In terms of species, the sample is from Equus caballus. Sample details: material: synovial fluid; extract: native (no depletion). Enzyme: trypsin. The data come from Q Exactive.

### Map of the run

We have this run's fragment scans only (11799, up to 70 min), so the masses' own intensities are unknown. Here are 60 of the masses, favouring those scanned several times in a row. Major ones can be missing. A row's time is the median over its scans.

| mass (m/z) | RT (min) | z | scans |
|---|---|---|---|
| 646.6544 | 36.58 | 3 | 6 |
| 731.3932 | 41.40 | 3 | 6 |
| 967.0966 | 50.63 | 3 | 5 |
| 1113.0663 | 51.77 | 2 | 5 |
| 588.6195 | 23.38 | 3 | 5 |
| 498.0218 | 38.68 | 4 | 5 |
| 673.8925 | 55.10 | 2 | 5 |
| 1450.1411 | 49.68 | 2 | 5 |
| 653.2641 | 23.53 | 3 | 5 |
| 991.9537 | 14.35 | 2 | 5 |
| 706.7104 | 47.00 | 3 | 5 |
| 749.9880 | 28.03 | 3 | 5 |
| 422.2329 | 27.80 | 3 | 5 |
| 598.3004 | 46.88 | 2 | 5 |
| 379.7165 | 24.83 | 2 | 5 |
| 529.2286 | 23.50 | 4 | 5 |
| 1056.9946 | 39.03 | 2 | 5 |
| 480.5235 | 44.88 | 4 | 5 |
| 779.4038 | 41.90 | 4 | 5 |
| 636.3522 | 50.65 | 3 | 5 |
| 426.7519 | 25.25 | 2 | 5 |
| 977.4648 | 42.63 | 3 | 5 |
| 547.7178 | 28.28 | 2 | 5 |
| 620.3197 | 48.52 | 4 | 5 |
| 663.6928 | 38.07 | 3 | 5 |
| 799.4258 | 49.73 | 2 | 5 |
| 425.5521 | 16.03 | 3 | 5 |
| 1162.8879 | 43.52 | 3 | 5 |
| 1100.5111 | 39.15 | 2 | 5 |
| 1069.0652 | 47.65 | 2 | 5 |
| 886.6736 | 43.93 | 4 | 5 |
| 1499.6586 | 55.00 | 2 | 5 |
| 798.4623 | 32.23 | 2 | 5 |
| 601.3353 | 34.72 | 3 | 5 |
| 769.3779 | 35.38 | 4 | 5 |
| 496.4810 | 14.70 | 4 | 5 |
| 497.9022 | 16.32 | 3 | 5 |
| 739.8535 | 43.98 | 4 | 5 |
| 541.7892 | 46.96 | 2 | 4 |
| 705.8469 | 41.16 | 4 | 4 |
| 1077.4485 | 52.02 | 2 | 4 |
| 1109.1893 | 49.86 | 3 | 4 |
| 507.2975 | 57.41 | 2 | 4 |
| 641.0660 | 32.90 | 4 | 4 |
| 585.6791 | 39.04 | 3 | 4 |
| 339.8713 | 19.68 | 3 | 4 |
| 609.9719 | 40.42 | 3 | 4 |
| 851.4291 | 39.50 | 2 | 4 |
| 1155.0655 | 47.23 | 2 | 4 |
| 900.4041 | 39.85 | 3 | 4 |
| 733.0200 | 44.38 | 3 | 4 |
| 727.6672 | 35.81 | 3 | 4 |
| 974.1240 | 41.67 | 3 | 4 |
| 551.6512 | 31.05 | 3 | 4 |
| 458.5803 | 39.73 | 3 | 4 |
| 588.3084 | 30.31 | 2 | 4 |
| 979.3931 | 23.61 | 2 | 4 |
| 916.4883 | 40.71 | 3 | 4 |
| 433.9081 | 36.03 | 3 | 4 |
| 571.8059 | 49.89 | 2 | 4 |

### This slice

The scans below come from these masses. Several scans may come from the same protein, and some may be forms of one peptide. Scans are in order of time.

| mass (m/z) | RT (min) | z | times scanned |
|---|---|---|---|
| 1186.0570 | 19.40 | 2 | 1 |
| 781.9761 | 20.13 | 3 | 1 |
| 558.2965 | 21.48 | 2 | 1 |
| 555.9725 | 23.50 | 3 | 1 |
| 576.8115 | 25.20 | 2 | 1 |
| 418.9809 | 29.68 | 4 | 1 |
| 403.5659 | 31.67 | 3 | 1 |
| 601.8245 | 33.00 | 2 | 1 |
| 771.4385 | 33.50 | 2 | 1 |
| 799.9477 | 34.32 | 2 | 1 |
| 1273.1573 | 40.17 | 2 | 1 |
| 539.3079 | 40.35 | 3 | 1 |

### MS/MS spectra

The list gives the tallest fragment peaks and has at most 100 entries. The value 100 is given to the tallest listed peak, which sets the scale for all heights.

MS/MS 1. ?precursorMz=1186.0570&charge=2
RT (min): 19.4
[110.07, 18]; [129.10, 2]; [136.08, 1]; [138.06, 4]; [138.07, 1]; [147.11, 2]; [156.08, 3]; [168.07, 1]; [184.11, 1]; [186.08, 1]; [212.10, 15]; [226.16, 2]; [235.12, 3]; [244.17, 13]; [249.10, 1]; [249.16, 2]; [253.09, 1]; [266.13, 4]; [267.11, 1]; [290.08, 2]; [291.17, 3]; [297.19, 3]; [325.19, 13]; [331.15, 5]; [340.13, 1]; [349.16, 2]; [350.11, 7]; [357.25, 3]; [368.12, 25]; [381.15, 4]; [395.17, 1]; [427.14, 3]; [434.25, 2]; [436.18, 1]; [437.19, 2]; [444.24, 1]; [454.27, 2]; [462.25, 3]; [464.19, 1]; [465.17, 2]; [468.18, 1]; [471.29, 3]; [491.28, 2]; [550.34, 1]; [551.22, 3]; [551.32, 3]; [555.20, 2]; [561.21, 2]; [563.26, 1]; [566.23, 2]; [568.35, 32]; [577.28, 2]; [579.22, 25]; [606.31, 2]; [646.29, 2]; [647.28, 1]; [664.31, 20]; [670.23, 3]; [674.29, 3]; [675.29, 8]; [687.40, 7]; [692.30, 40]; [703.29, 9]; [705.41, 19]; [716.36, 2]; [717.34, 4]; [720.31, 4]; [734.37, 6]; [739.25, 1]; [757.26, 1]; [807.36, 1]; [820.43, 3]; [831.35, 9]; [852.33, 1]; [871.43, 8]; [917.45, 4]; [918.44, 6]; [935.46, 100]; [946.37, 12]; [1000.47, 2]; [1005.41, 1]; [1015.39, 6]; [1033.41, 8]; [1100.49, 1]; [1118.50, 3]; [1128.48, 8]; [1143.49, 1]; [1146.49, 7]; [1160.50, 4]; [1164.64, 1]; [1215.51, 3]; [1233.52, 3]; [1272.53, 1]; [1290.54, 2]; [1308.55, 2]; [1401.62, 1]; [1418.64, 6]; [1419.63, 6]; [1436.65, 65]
Explained peaks: {"147.11": "y1 +K", "464.19": "b4", "577.28": "b5 +I", "807.36": "b7 +TE", "129.10": "y1-H2O", "110.07": "imm(H)"}
Shortlist:
1) HN[Ammonia-loss]QTITEETNSAVESSDEIRK	unlikely
2) HNQ[Ammonia-loss]TITEETNSAVESSDEIRK	unlikely
Source protein: DENN domain containing 4C (DENND4C, F7D7K2), if the peptide is right

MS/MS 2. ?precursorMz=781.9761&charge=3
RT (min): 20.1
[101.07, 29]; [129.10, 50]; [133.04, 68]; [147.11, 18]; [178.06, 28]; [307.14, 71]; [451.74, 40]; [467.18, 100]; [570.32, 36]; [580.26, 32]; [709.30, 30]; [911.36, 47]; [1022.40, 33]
Explained peaks: {"147.11": "y1 +K", "307.14": "y2 +C[Carbamidomethyl]", "467.18": "y3 +C[Carbamidomethyl]", "580.26": "y4 +L", "709.30": "y5 +E", "911.36": "y7 +SD", "129.10": "y1-H2O", "1022.40": "y8-NH3", "101.07": "imm(Q)", "133.04": "imm(C(cam))"}
Shortlist:
1) KNAC[Carbamidomethyl]NGVNDC[Carbamidomethyl]GDQSDELC[Carbamidomethyl]C[Carbamidomethyl]K	probable
Source protein: Complement factor I (CFI, A0A9L0RE17)

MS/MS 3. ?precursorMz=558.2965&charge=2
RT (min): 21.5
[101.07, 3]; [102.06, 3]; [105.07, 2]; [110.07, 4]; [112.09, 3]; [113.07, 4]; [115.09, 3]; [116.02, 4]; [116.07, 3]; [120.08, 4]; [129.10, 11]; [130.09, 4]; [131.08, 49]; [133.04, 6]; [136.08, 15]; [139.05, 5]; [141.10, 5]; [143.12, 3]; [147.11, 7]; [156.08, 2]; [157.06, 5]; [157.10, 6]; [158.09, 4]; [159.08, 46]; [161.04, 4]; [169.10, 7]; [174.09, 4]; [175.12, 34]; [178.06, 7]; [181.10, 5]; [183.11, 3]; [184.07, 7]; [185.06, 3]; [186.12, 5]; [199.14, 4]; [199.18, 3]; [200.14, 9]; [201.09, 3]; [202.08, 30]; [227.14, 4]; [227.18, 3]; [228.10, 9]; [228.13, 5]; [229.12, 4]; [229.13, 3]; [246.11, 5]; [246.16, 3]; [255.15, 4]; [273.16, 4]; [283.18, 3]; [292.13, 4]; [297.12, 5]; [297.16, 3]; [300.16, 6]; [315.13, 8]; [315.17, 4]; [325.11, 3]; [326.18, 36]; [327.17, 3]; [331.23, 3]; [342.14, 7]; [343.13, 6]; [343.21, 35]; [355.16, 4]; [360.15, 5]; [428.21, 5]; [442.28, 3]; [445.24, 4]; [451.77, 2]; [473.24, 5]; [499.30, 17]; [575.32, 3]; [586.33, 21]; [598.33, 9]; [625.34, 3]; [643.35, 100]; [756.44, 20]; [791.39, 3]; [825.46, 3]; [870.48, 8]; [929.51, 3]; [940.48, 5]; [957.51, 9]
Explained peaks: {"175.12": "y1 +R", "246.16": "y2 +A", "343.21": "y3 +P", "442.28": "y4 +V", "499.30": "y5 +G", "586.33": "y6 +S", "643.35": "y7 +G", "756.44": "y8 +L", "870.48": "y9 +N", "957.51": "y10 +S", "159.08": "b2 +SA", "246.11": "b3 +S", "360.15": "b4 +N", "473.24": "b5 +L", "158.09": "y1-NH3", "229.13": "y2-NH3", "326.18": "y3-NH3", "625.34": "y7-H2O", "940.48": "y10-NH3", "228.10": "b3-H2O", "342.14": "b4-H2O", "343.13": "b4-NH3", "131.08": "a2", "445.24": "a5", "129.10": "internal-GV-CO", "141.10": "internal-PA-CO", "157.10": "internal-GV", "169.10": "internal-PA", "174.09": "internal-SN-CO", "184.07": "internal-SN-H2O", "200.14": "internal-NL-CO", "202.08": "internal-SN", "228.13": "internal-NL", "297.16": "internal-SNL-H2O", "315.17": "internal-SNL", "112.09": "imm(R-NH3)"}
Shortlist:
1) SASNLGSGVPAR	confident
Source protein: Ig-like domain-containing protein (F6TED1)

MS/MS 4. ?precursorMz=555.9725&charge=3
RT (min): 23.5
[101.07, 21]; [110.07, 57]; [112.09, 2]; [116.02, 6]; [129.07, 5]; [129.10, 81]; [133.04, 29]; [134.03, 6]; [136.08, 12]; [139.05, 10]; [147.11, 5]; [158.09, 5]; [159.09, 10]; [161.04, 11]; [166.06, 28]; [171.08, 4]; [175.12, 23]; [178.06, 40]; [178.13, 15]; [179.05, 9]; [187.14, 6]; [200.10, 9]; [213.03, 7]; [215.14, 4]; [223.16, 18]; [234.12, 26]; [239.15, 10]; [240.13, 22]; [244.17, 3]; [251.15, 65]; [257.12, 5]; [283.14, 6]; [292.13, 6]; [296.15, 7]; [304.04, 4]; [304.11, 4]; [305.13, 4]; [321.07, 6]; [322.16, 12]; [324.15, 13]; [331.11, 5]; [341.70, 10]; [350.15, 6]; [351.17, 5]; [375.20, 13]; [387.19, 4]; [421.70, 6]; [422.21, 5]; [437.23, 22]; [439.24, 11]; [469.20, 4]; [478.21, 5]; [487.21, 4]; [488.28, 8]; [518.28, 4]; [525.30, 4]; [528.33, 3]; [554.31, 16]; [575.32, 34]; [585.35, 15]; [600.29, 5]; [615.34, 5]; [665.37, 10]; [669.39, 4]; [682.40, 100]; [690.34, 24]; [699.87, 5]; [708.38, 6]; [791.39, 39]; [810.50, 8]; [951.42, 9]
Explained peaks: {"147.11": "y1 +K", "244.17": "y2 +P", "528.33": "y4 +QR", "585.35": "y5 +G", "682.40": "y6 +P", "341.70": "y6++", "810.50": "y7 +K", "615.34": "y10++ +YQQ", "708.38": "y11++ +W", "518.28": "y12+++ +H", "251.15": "b2 +LH", "437.23": "b3 +W", "600.29": "b4 +Y", "129.10": "y1-H2O", "665.37": "y6-NH3", "525.30": "y9-NH3++", "699.87": "y11-NH3++", "223.16": "a2", "283.14": "internal-PGQ", "439.24": "internal-PGQR", "478.21": "internal-WYQ", "487.21": "internal-HWY", "101.07": "imm(Q)", "110.07": "imm(H)", "112.09": "imm(R-NH3)", "136.08": "imm(Y)", "159.09": "imm(W)"}
Shortlist:
1) LHWYQQKPGQRPK	confident
Source protein: Ig-like domain-containing protein (F6TED1)

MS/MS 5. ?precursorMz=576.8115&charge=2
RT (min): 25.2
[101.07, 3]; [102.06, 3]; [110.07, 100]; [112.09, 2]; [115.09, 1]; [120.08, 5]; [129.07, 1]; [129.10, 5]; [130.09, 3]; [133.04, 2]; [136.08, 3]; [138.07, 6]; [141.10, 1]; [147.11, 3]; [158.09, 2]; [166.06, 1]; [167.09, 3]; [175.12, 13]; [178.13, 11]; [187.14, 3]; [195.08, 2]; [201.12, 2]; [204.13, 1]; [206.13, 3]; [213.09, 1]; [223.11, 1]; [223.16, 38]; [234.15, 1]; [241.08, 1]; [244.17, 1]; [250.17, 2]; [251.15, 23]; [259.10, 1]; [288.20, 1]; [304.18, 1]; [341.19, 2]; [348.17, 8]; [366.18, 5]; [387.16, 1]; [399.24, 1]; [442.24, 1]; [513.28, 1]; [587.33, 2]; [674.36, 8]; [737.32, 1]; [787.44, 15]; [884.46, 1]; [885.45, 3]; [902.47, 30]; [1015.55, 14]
Explained peaks: {"175.12": "y1 +R", "288.20": "y2 +L", "587.33": "y5 +GNQ", "674.36": "y6 +S", "787.44": "y7 +L", "902.47": "y8 +D", "1015.55": "y9 +L", "251.15": "b2 +HL", "366.18": "b3 +D", "158.09": "y1-NH3", "399.24": "y3-NH3", "513.28": "y4-NH3", "884.46": "y8-H2O", "885.45": "y8-NH3", "348.17": "b3-H2O", "223.16": "a2", "201.12": "internal-LS", "259.10": "internal-SGN", "387.16": "internal-SGNQ", "101.07": "imm(Q)", "110.07": "imm(H)", "112.09": "imm(R-NH3)"}
Shortlist:
1) HLDLSGNQLR	confident
Source protein: Leucine rich alpha-2-glycoprotein 1 (LRG1, A0A9L0T558)

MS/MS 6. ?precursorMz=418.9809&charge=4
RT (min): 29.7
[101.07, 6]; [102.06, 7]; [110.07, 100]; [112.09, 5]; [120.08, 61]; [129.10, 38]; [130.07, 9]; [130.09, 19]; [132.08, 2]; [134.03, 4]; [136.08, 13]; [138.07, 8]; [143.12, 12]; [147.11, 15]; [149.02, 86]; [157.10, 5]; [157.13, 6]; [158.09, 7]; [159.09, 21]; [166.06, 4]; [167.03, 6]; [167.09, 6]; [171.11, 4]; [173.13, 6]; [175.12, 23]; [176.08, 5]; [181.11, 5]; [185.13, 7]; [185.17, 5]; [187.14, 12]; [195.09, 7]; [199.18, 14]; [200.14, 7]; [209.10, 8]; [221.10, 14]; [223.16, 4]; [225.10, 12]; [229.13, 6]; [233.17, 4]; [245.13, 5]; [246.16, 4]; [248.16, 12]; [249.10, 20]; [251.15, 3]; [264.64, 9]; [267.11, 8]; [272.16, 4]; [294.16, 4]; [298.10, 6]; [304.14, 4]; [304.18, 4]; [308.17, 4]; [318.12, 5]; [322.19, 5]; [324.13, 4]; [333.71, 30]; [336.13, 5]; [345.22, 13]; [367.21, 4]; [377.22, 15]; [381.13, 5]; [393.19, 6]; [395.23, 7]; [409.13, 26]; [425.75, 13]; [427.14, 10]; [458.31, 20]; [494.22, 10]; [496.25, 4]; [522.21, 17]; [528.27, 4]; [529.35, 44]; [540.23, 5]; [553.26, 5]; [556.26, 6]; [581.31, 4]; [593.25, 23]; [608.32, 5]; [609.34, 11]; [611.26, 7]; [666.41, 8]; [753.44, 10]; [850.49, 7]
Explained peaks: {"175.12": "y1 +R", "246.16": "y2 +A", "345.22": "y3 +V", "458.31": "y4 +I", "529.35": "y5 +A", "666.41": "y6 +H", "333.71": "y6++", "753.44": "y7 +S", "377.22": "y7++", "850.49": "y8 +P", "425.75": "y8++", "427.14": "b3 +EC[Carbamidomethyl]H", "540.23": "b4 +L", "611.26": "b5 +A", "158.09": "y1-NH3", "229.13": "y2-NH3", "409.13": "b3-H2O", "522.21": "b4-H2O", "593.25": "b5-H2O", "102.06": "a1", "322.19": "internal-HLA", "393.19": "internal-PSHA", "110.07": "imm(H)", "112.09": "imm(R-NH3)"}
Shortlist:
1) EC[Carbamidomethyl]HLALVPSHAIVAR	confident
Source protein: Transferrin (TF, F6PKE1)

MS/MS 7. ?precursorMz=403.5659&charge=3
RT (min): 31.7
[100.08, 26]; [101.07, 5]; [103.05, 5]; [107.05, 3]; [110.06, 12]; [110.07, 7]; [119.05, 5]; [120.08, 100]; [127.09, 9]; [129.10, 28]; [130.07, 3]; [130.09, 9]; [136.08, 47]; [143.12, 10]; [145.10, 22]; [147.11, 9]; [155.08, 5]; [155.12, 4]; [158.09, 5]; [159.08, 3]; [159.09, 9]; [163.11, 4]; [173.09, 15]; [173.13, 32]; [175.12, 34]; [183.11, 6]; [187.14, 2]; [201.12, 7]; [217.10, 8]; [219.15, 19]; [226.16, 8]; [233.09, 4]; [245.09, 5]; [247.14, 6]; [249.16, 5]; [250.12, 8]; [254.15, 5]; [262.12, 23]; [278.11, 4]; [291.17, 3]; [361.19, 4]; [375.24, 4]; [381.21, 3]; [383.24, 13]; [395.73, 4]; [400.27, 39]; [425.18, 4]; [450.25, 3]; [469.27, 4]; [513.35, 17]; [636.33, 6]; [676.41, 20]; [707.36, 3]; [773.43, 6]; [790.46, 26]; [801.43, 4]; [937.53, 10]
Explained peaks: {"175.12": "y1 +R", "400.27": "y3 +PK", "513.35": "y4 +L", "676.41": "y5 +Y", "790.46": "y6 +N", "395.73": "y6++", "937.53": "y7 +F", "469.27": "y7++", "173.09": "b2 +AT", "158.09": "y1-NH3", "383.24": "y3-NH3", "773.43": "y6-NH3", "155.08": "b2-H2O", "254.15": "b3-H2O", "145.10": "a2", "173.13": "internal-TV-CO", "183.11": "internal-TV-H2O", "201.12": "internal-TV", "219.15": "internal-VF-CO", "226.16": "internal-PK", "247.14": "internal-VF", "250.12": "internal-NY-CO", "262.12": "internal-FN", "278.11": "internal-NY", "361.19": "internal-VFN", "425.18": "internal-FNY", "120.08": "imm(F)", "136.08": "imm(Y)"}
Shortlist:
1) ATVFNYLPKR	confident
Source protein: Alpha-2-macroglobulin (A2M, F6RI47)

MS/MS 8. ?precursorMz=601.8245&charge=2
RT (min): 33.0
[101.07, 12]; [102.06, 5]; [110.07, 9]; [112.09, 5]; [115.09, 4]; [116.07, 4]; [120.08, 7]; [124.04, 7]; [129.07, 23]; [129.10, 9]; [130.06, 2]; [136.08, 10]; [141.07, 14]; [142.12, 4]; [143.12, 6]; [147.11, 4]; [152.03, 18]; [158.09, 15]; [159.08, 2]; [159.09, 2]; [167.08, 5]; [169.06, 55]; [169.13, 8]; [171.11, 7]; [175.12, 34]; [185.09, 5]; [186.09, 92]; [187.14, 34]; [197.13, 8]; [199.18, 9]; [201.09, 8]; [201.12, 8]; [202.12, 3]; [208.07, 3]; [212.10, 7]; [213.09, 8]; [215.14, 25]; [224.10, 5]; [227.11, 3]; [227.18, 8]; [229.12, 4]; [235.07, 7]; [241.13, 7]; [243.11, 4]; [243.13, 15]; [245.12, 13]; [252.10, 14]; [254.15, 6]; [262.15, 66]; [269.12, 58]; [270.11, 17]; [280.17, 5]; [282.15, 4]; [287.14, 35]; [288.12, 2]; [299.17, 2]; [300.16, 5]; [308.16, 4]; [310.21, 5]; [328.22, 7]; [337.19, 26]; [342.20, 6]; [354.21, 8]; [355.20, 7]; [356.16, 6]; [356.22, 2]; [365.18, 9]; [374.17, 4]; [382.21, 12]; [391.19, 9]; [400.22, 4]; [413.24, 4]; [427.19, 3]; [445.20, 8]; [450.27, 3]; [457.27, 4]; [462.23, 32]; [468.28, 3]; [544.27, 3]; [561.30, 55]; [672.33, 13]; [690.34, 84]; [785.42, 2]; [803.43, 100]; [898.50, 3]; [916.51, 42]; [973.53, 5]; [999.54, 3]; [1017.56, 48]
Explained peaks: {"175.12": "y1 +R", "262.15": "y2 +S", "391.19": "y3 +E", "462.23": "y4 +A", "561.30": "y5 +V", "690.34": "y6 +E", "803.43": "y7 +L", "916.51": "y8 +L", "1017.56": "y9 +T", "186.09": "b2 +GQ", "287.14": "b3 +T", "400.22": "b4 +L", "245.12": "y2-NH3", "374.17": "y3-NH3", "445.20": "y4-NH3", "544.27": "y5-NH3", "672.33": "y6-H2O", "785.42": "y7-H2O", "898.50": "y8-H2O", "999.54": "y9-H2O", "169.06": "b2-NH3", "269.12": "b3-H2O", "270.11": "b3-NH3", "382.21": "b4-H2O", "158.09": "a2", "143.12": "internal-VA-CO", "171.11": "internal-VA", "187.14": "internal-TL-CO", "197.13": "internal-TL-H2O", "199.18": "internal-LL-CO", "201.09": "internal-AE", "201.12": "internal-EV-CO", "215.14": "internal-TL", "227.18": "internal-LL", "229.12": "internal-EV", "243.13": "internal-LE", "282.15": "internal-EVA-H2O", "288.12": "internal-AES", "300.16": "internal-EVA", "310.21": "internal-TLL-H2O", "328.22": "internal-TLL", "342.20": "internal-LEV", "356.22": "internal-LLE", "413.24": "internal-LEVA", "457.27": "internal-TLLE", "101.07": "imm(Q)", "102.06": "imm(E)", "112.09": "imm(R-NH3)"}
Shortlist:
1) GQTLLEVAESR	confident
Source protein: Leucine rich alpha-2-glycoprotein 1 (LRG1, A0A9L0T558)

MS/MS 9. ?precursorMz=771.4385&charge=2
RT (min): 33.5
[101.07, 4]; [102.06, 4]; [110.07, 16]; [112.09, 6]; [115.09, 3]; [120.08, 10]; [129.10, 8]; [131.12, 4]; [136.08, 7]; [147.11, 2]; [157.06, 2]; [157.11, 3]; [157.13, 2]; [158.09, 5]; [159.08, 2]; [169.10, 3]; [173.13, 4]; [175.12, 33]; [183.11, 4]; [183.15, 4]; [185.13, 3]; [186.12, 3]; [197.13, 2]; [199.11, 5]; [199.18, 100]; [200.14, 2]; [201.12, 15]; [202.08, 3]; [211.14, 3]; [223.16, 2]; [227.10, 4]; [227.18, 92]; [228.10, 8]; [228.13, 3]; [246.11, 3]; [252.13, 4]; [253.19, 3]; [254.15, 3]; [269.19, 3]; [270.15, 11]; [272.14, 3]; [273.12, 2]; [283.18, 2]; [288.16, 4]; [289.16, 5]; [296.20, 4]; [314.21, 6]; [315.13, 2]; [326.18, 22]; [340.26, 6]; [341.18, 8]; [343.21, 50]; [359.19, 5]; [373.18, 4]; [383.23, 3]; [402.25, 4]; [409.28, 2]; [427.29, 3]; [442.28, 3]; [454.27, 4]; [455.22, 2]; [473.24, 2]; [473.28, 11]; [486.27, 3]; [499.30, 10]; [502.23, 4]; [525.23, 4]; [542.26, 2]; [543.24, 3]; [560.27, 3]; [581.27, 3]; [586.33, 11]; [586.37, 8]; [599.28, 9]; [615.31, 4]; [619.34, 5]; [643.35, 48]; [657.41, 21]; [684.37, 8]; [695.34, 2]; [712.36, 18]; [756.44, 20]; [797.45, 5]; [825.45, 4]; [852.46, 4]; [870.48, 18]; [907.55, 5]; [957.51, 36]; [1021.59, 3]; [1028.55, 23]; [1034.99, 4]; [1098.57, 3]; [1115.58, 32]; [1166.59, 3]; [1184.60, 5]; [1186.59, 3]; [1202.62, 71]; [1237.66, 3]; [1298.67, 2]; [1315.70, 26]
Against scan 3, the neutral mass is about 426.28 Da heavier. The peaks in common include that scan's y3, y4, y5, y6, y7, y8, y9 and y10.
Explained peaks: {"175.12": "y1 +R", "343.21": "y3 +PA", "442.28": "y4 +V", "499.30": "y5 +G", "586.33": "y6 +S", "643.35": "y7 +G", "756.44": "y8 +L", "870.48": "y9 +N", "957.51": "y10 +S", "1028.55": "y11 +A", "1115.58": "y12 +S", "1202.62": "y13 +S", "1315.70": "y14 +I", "227.18": "b2 +LL", "340.26": "b3 +I", "427.29": "b4 +S", "157.11": "y1-H2O", "158.09": "y1-NH3", "326.18": "y3-NH3", "852.46": "y9-H2O", "1184.60": "y13-H2O", "1298.67": "y14-NH3", "409.28": "b4-H2O", "199.18": "a2", "159.08": "internal-SA", "169.10": "internal-PA", "173.13": "internal-IS-CO", "183.11": "internal-IS-H2O", "197.13": "internal-VP", "200.14": "internal-NL-CO", "201.12": "internal-IS", "202.08": "internal-SN", "228.10": "internal-SSA-H2O", "228.13": "internal-NL", "246.11": "internal-SSA", "254.15": "internal-GVP", "270.15": "internal-ISS-H2O", "273.12": "internal-ASN", "288.16": "internal-ISS", "296.20": "internal-LIS-H2O", "314.21": "internal-LIS", "341.18": "internal-SGVP", "359.19": "internal-ISSA", "112.09": "imm(R-NH3)"}
Shortlist:
1) LLISSASNLGSGVPAR	confident
Source protein: Ig-like domain-containing protein (F6TED1)

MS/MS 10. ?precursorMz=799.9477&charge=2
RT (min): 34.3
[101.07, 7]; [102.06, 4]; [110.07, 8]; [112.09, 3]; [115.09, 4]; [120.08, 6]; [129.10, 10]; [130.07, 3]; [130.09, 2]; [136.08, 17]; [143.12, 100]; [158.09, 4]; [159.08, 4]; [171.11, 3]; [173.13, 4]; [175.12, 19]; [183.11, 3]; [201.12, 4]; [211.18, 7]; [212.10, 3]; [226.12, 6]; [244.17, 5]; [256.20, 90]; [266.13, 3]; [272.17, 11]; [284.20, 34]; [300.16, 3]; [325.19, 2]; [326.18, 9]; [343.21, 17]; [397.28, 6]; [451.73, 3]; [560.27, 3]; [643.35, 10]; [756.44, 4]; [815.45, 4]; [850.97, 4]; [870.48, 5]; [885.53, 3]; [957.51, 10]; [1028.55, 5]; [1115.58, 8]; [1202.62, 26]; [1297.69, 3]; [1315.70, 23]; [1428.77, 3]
Compared with scan 9, this peptide measures about 57.02 Da heavier. Recurring here: scan 9's y7, y8, y9, y10, y11, y12, y13 and y14. Shifted by that mass: scan 9's b2 to 284.20, b3 to 397.28.
Explained peaks: {"175.12": "y1 +R", "343.21": "y3 +PA", "643.35": "y7", "756.44": "y8 +L", "870.48": "y9 +N", "957.51": "y10 +S", "1028.55": "y11 +A", "1115.58": "y12 +S", "1202.62": "y13 +S", "1315.70": "y14 +I", "1428.77": "y15 +L", "171.11": "b1 +[Carbamidomethyl]-L", "284.20": "b2 +L", "397.28": "b3 +I", "158.09": "y1-NH3", "326.18": "y3-NH3", "1297.69": "y14-H2O", "143.12": "a1", "256.20": "a2", "159.08": "internal-SA", "173.13": "internal-IS-CO", "183.11": "internal-IS-H2O", "201.12": "internal-IS", "325.19": "internal-GVPA", "112.09": "imm(R-NH3)"}
Shortlist:
1) [Carbamidomethyl]-LLISSASNLGSGVPAR	probable
Source protein: Ig-like domain-containing protein (F6TED1)

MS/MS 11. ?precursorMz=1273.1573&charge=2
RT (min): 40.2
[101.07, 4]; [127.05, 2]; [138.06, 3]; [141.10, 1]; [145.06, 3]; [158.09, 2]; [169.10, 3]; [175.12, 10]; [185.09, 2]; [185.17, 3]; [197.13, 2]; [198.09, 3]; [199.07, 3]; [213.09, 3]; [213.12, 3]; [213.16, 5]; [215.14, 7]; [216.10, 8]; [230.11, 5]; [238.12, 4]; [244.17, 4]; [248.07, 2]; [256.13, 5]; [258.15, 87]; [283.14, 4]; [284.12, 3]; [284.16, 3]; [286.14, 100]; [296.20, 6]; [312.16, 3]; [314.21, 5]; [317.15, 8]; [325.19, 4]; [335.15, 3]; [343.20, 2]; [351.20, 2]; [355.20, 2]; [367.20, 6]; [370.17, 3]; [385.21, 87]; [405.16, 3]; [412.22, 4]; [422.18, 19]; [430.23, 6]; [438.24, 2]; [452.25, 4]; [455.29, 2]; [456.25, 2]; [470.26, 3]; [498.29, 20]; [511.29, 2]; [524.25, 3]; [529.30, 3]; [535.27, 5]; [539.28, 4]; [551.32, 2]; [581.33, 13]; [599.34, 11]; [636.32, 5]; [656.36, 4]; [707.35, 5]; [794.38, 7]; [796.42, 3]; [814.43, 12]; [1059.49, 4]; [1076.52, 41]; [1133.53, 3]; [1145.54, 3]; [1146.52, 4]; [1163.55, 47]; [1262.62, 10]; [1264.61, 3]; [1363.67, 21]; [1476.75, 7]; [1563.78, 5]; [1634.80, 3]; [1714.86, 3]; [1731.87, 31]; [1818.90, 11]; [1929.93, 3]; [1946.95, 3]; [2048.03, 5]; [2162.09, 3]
Explained peaks: {"175.12": "y1 +R", "335.15": "y2 +C[Carbamidomethyl]", "422.18": "y3 +S", "535.27": "y4 +I", "636.32": "y5 +T", "707.35": "y6 +A", "794.38": "y7 +S", "1076.52": "y10 +PGQ", "1163.55": "y11 +S", "1262.62": "y12 +V", "1363.67": "y13 +T", "1476.75": "y14 +L", "1563.78": "y15 +S", "1731.87": "y17 +PA", "1818.90": "y18 +S", "1946.95": "y19 +Q", "2048.03": "y20 +T", "286.14": "b3 +GDI", "385.21": "b4 +V", "498.29": "b5 +L", "599.34": "b6 +T", "814.43": "b8 +QS", "158.09": "y1-NH3", "405.16": "y3-NH3", "1059.49": "y10-NH3", "1145.54": "y11-H2O", "1146.52": "y11-NH3", "1714.86": "y17-NH3", "1929.93": "y19-NH3", "367.20": "b4-H2O", "581.33": "b6-H2O", "796.42": "b8-H2O", "145.06": "a2", "258.15": "a3", "141.10": "internal-PA-CO", "169.10": "internal-PA", "185.09": "internal-SP", "185.17": "internal-IV-CO", "197.13": "internal-LT-H2O", "198.09": "internal-QS-H2O", "213.16": "internal-IV", "215.14": "internal-LT", "216.10": "internal-QS", "230.11": "internal-TQ", "238.12": "internal-SPA-H2O", "248.07": "internal-SC[Carbamidomethyl]", "256.13": "internal-SPA", "283.14": "internal-PGQ", "284.16": "internal-VSP", "296.20": "internal-VLT-H2O", "314.21": "internal-VLT", "317.15": "internal-TQS", "325.19": "internal-LTQ-H2O", "343.20": "internal-LTQ", "370.17": "internal-SPGQ", "430.23": "internal-LTQS", "470.26": "internal-PASLT", "101.07": "imm(Q)"}
Shortlist:
1) GDIVLTQSPASLTVSPGQSATISC[Carbamidomethyl]R	confident
Source protein: Ig-like domain-containing protein (F6TED1)

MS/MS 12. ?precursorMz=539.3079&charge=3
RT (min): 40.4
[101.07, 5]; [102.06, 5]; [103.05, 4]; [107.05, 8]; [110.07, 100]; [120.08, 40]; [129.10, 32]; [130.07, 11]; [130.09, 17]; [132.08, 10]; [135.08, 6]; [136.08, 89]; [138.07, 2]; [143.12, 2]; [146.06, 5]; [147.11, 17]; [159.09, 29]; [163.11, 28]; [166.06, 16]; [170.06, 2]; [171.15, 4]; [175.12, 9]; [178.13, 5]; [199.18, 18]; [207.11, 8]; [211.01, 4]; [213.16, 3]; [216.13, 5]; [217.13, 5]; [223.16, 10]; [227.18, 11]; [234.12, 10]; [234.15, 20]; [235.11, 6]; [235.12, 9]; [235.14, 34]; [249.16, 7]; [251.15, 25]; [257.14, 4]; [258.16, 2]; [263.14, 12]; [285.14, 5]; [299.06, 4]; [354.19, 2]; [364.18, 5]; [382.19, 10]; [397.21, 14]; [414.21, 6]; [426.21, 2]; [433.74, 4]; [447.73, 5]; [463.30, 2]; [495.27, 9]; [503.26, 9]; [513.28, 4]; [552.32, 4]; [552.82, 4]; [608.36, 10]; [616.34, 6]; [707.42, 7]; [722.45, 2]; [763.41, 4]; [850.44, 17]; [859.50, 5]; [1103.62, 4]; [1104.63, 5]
Explained peaks: {"147.11": "y1 +K", "234.15": "y2 +S", "397.21": "y3 +Y", "722.45": "y6 +LLV", "859.50": "y7 +H", "1103.62": "y9 +PF", "552.32": "y9++", "263.14": "b2 +VY", "513.28": "b4 +IH", "447.73": "b7++ +PFH", "129.10": "y1-H2O", "130.09": "y1-NH3", "216.13": "y2-H2O", "495.27": "b4-H2O", "235.14": "a2", "199.18": "internal-LL-CO", "213.16": "internal-LV", "223.16": "internal-IH-CO", "227.18": "internal-LL", "235.12": "internal-HP", "251.15": "internal-IH", "257.14": "internal-FH-CO", "285.14": "internal-FH", "382.19": "internal-HPF", "414.21": "internal-YIH", "463.30": "internal-HLLV", "608.36": "internal-PFHLL", "707.42": "internal-PFHLLV", "110.07": "imm(H)", "120.08": "imm(F)", "136.08": "imm(Y)", "552.82": "y9++ iso1", "1104.63": "y9 iso1"}
Shortlist:
1) VYIHPFHLLVYSK	confident
Source protein: Angiotensinogen (AGT, F6W4R2)

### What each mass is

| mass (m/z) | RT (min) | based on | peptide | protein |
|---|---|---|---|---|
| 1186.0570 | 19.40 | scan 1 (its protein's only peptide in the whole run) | HN[Ammonia-loss]QTITEETNSAVESSDEIRK (only a guess) | DENND4C, if the peptide is right (rests on one peptide) |
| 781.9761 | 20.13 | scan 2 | KNAC[Carbamidomethyl]NGVNDC[Carbamidomethyl]GDQSDELC[Carbamidomethyl]C[Carbamidomethyl]K | CFI |
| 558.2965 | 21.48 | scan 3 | SASNLGSGVPAR | Ig-like domain-containing protein (F6TED1) |
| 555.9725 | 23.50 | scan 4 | LHWYQQKPGQRPK | Ig-like domain-containing protein (F6TED1) |
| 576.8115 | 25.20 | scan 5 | HLDLSGNQLR | LRG1 |
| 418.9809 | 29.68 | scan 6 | EC[Carbamidomethyl]HLALVPSHAIVAR | Transferrin (F6PKE1) |
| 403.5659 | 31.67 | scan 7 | ATVFNYLPKR | A2M |
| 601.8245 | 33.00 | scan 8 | GQTLLEVAESR | LRG1 |
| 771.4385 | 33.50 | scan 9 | LLISSASNLGSGVPAR | Ig-like domain-containing protein (F6TED1) |
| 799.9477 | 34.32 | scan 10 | [Carbamidomethyl]-LLISSASNLGSGVPAR | Ig-like domain-containing protein (F6TED1) |
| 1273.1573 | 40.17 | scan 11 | GDIVLTQSPASLTVSPGQSATISC[Carbamidomethyl]R | Ig-like domain-containing protein (F6TED1) |
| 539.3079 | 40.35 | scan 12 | VYIHPFHLLVYSK | AGT |

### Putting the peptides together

- Scans 3, 4, 9, 10 and 11: 4 peptides of Ig-like domain-containing protein (F6TED1). These scans cover residues 20-44 and 63-91 of its 142 residues.
- Scans 5 and 8: 2 peptides of Leucine rich alpha-2-glycoprotein 1 (LRG1, A0A9L0T558). These scans cover residues 263-272 and 432-442 of its 442 residues.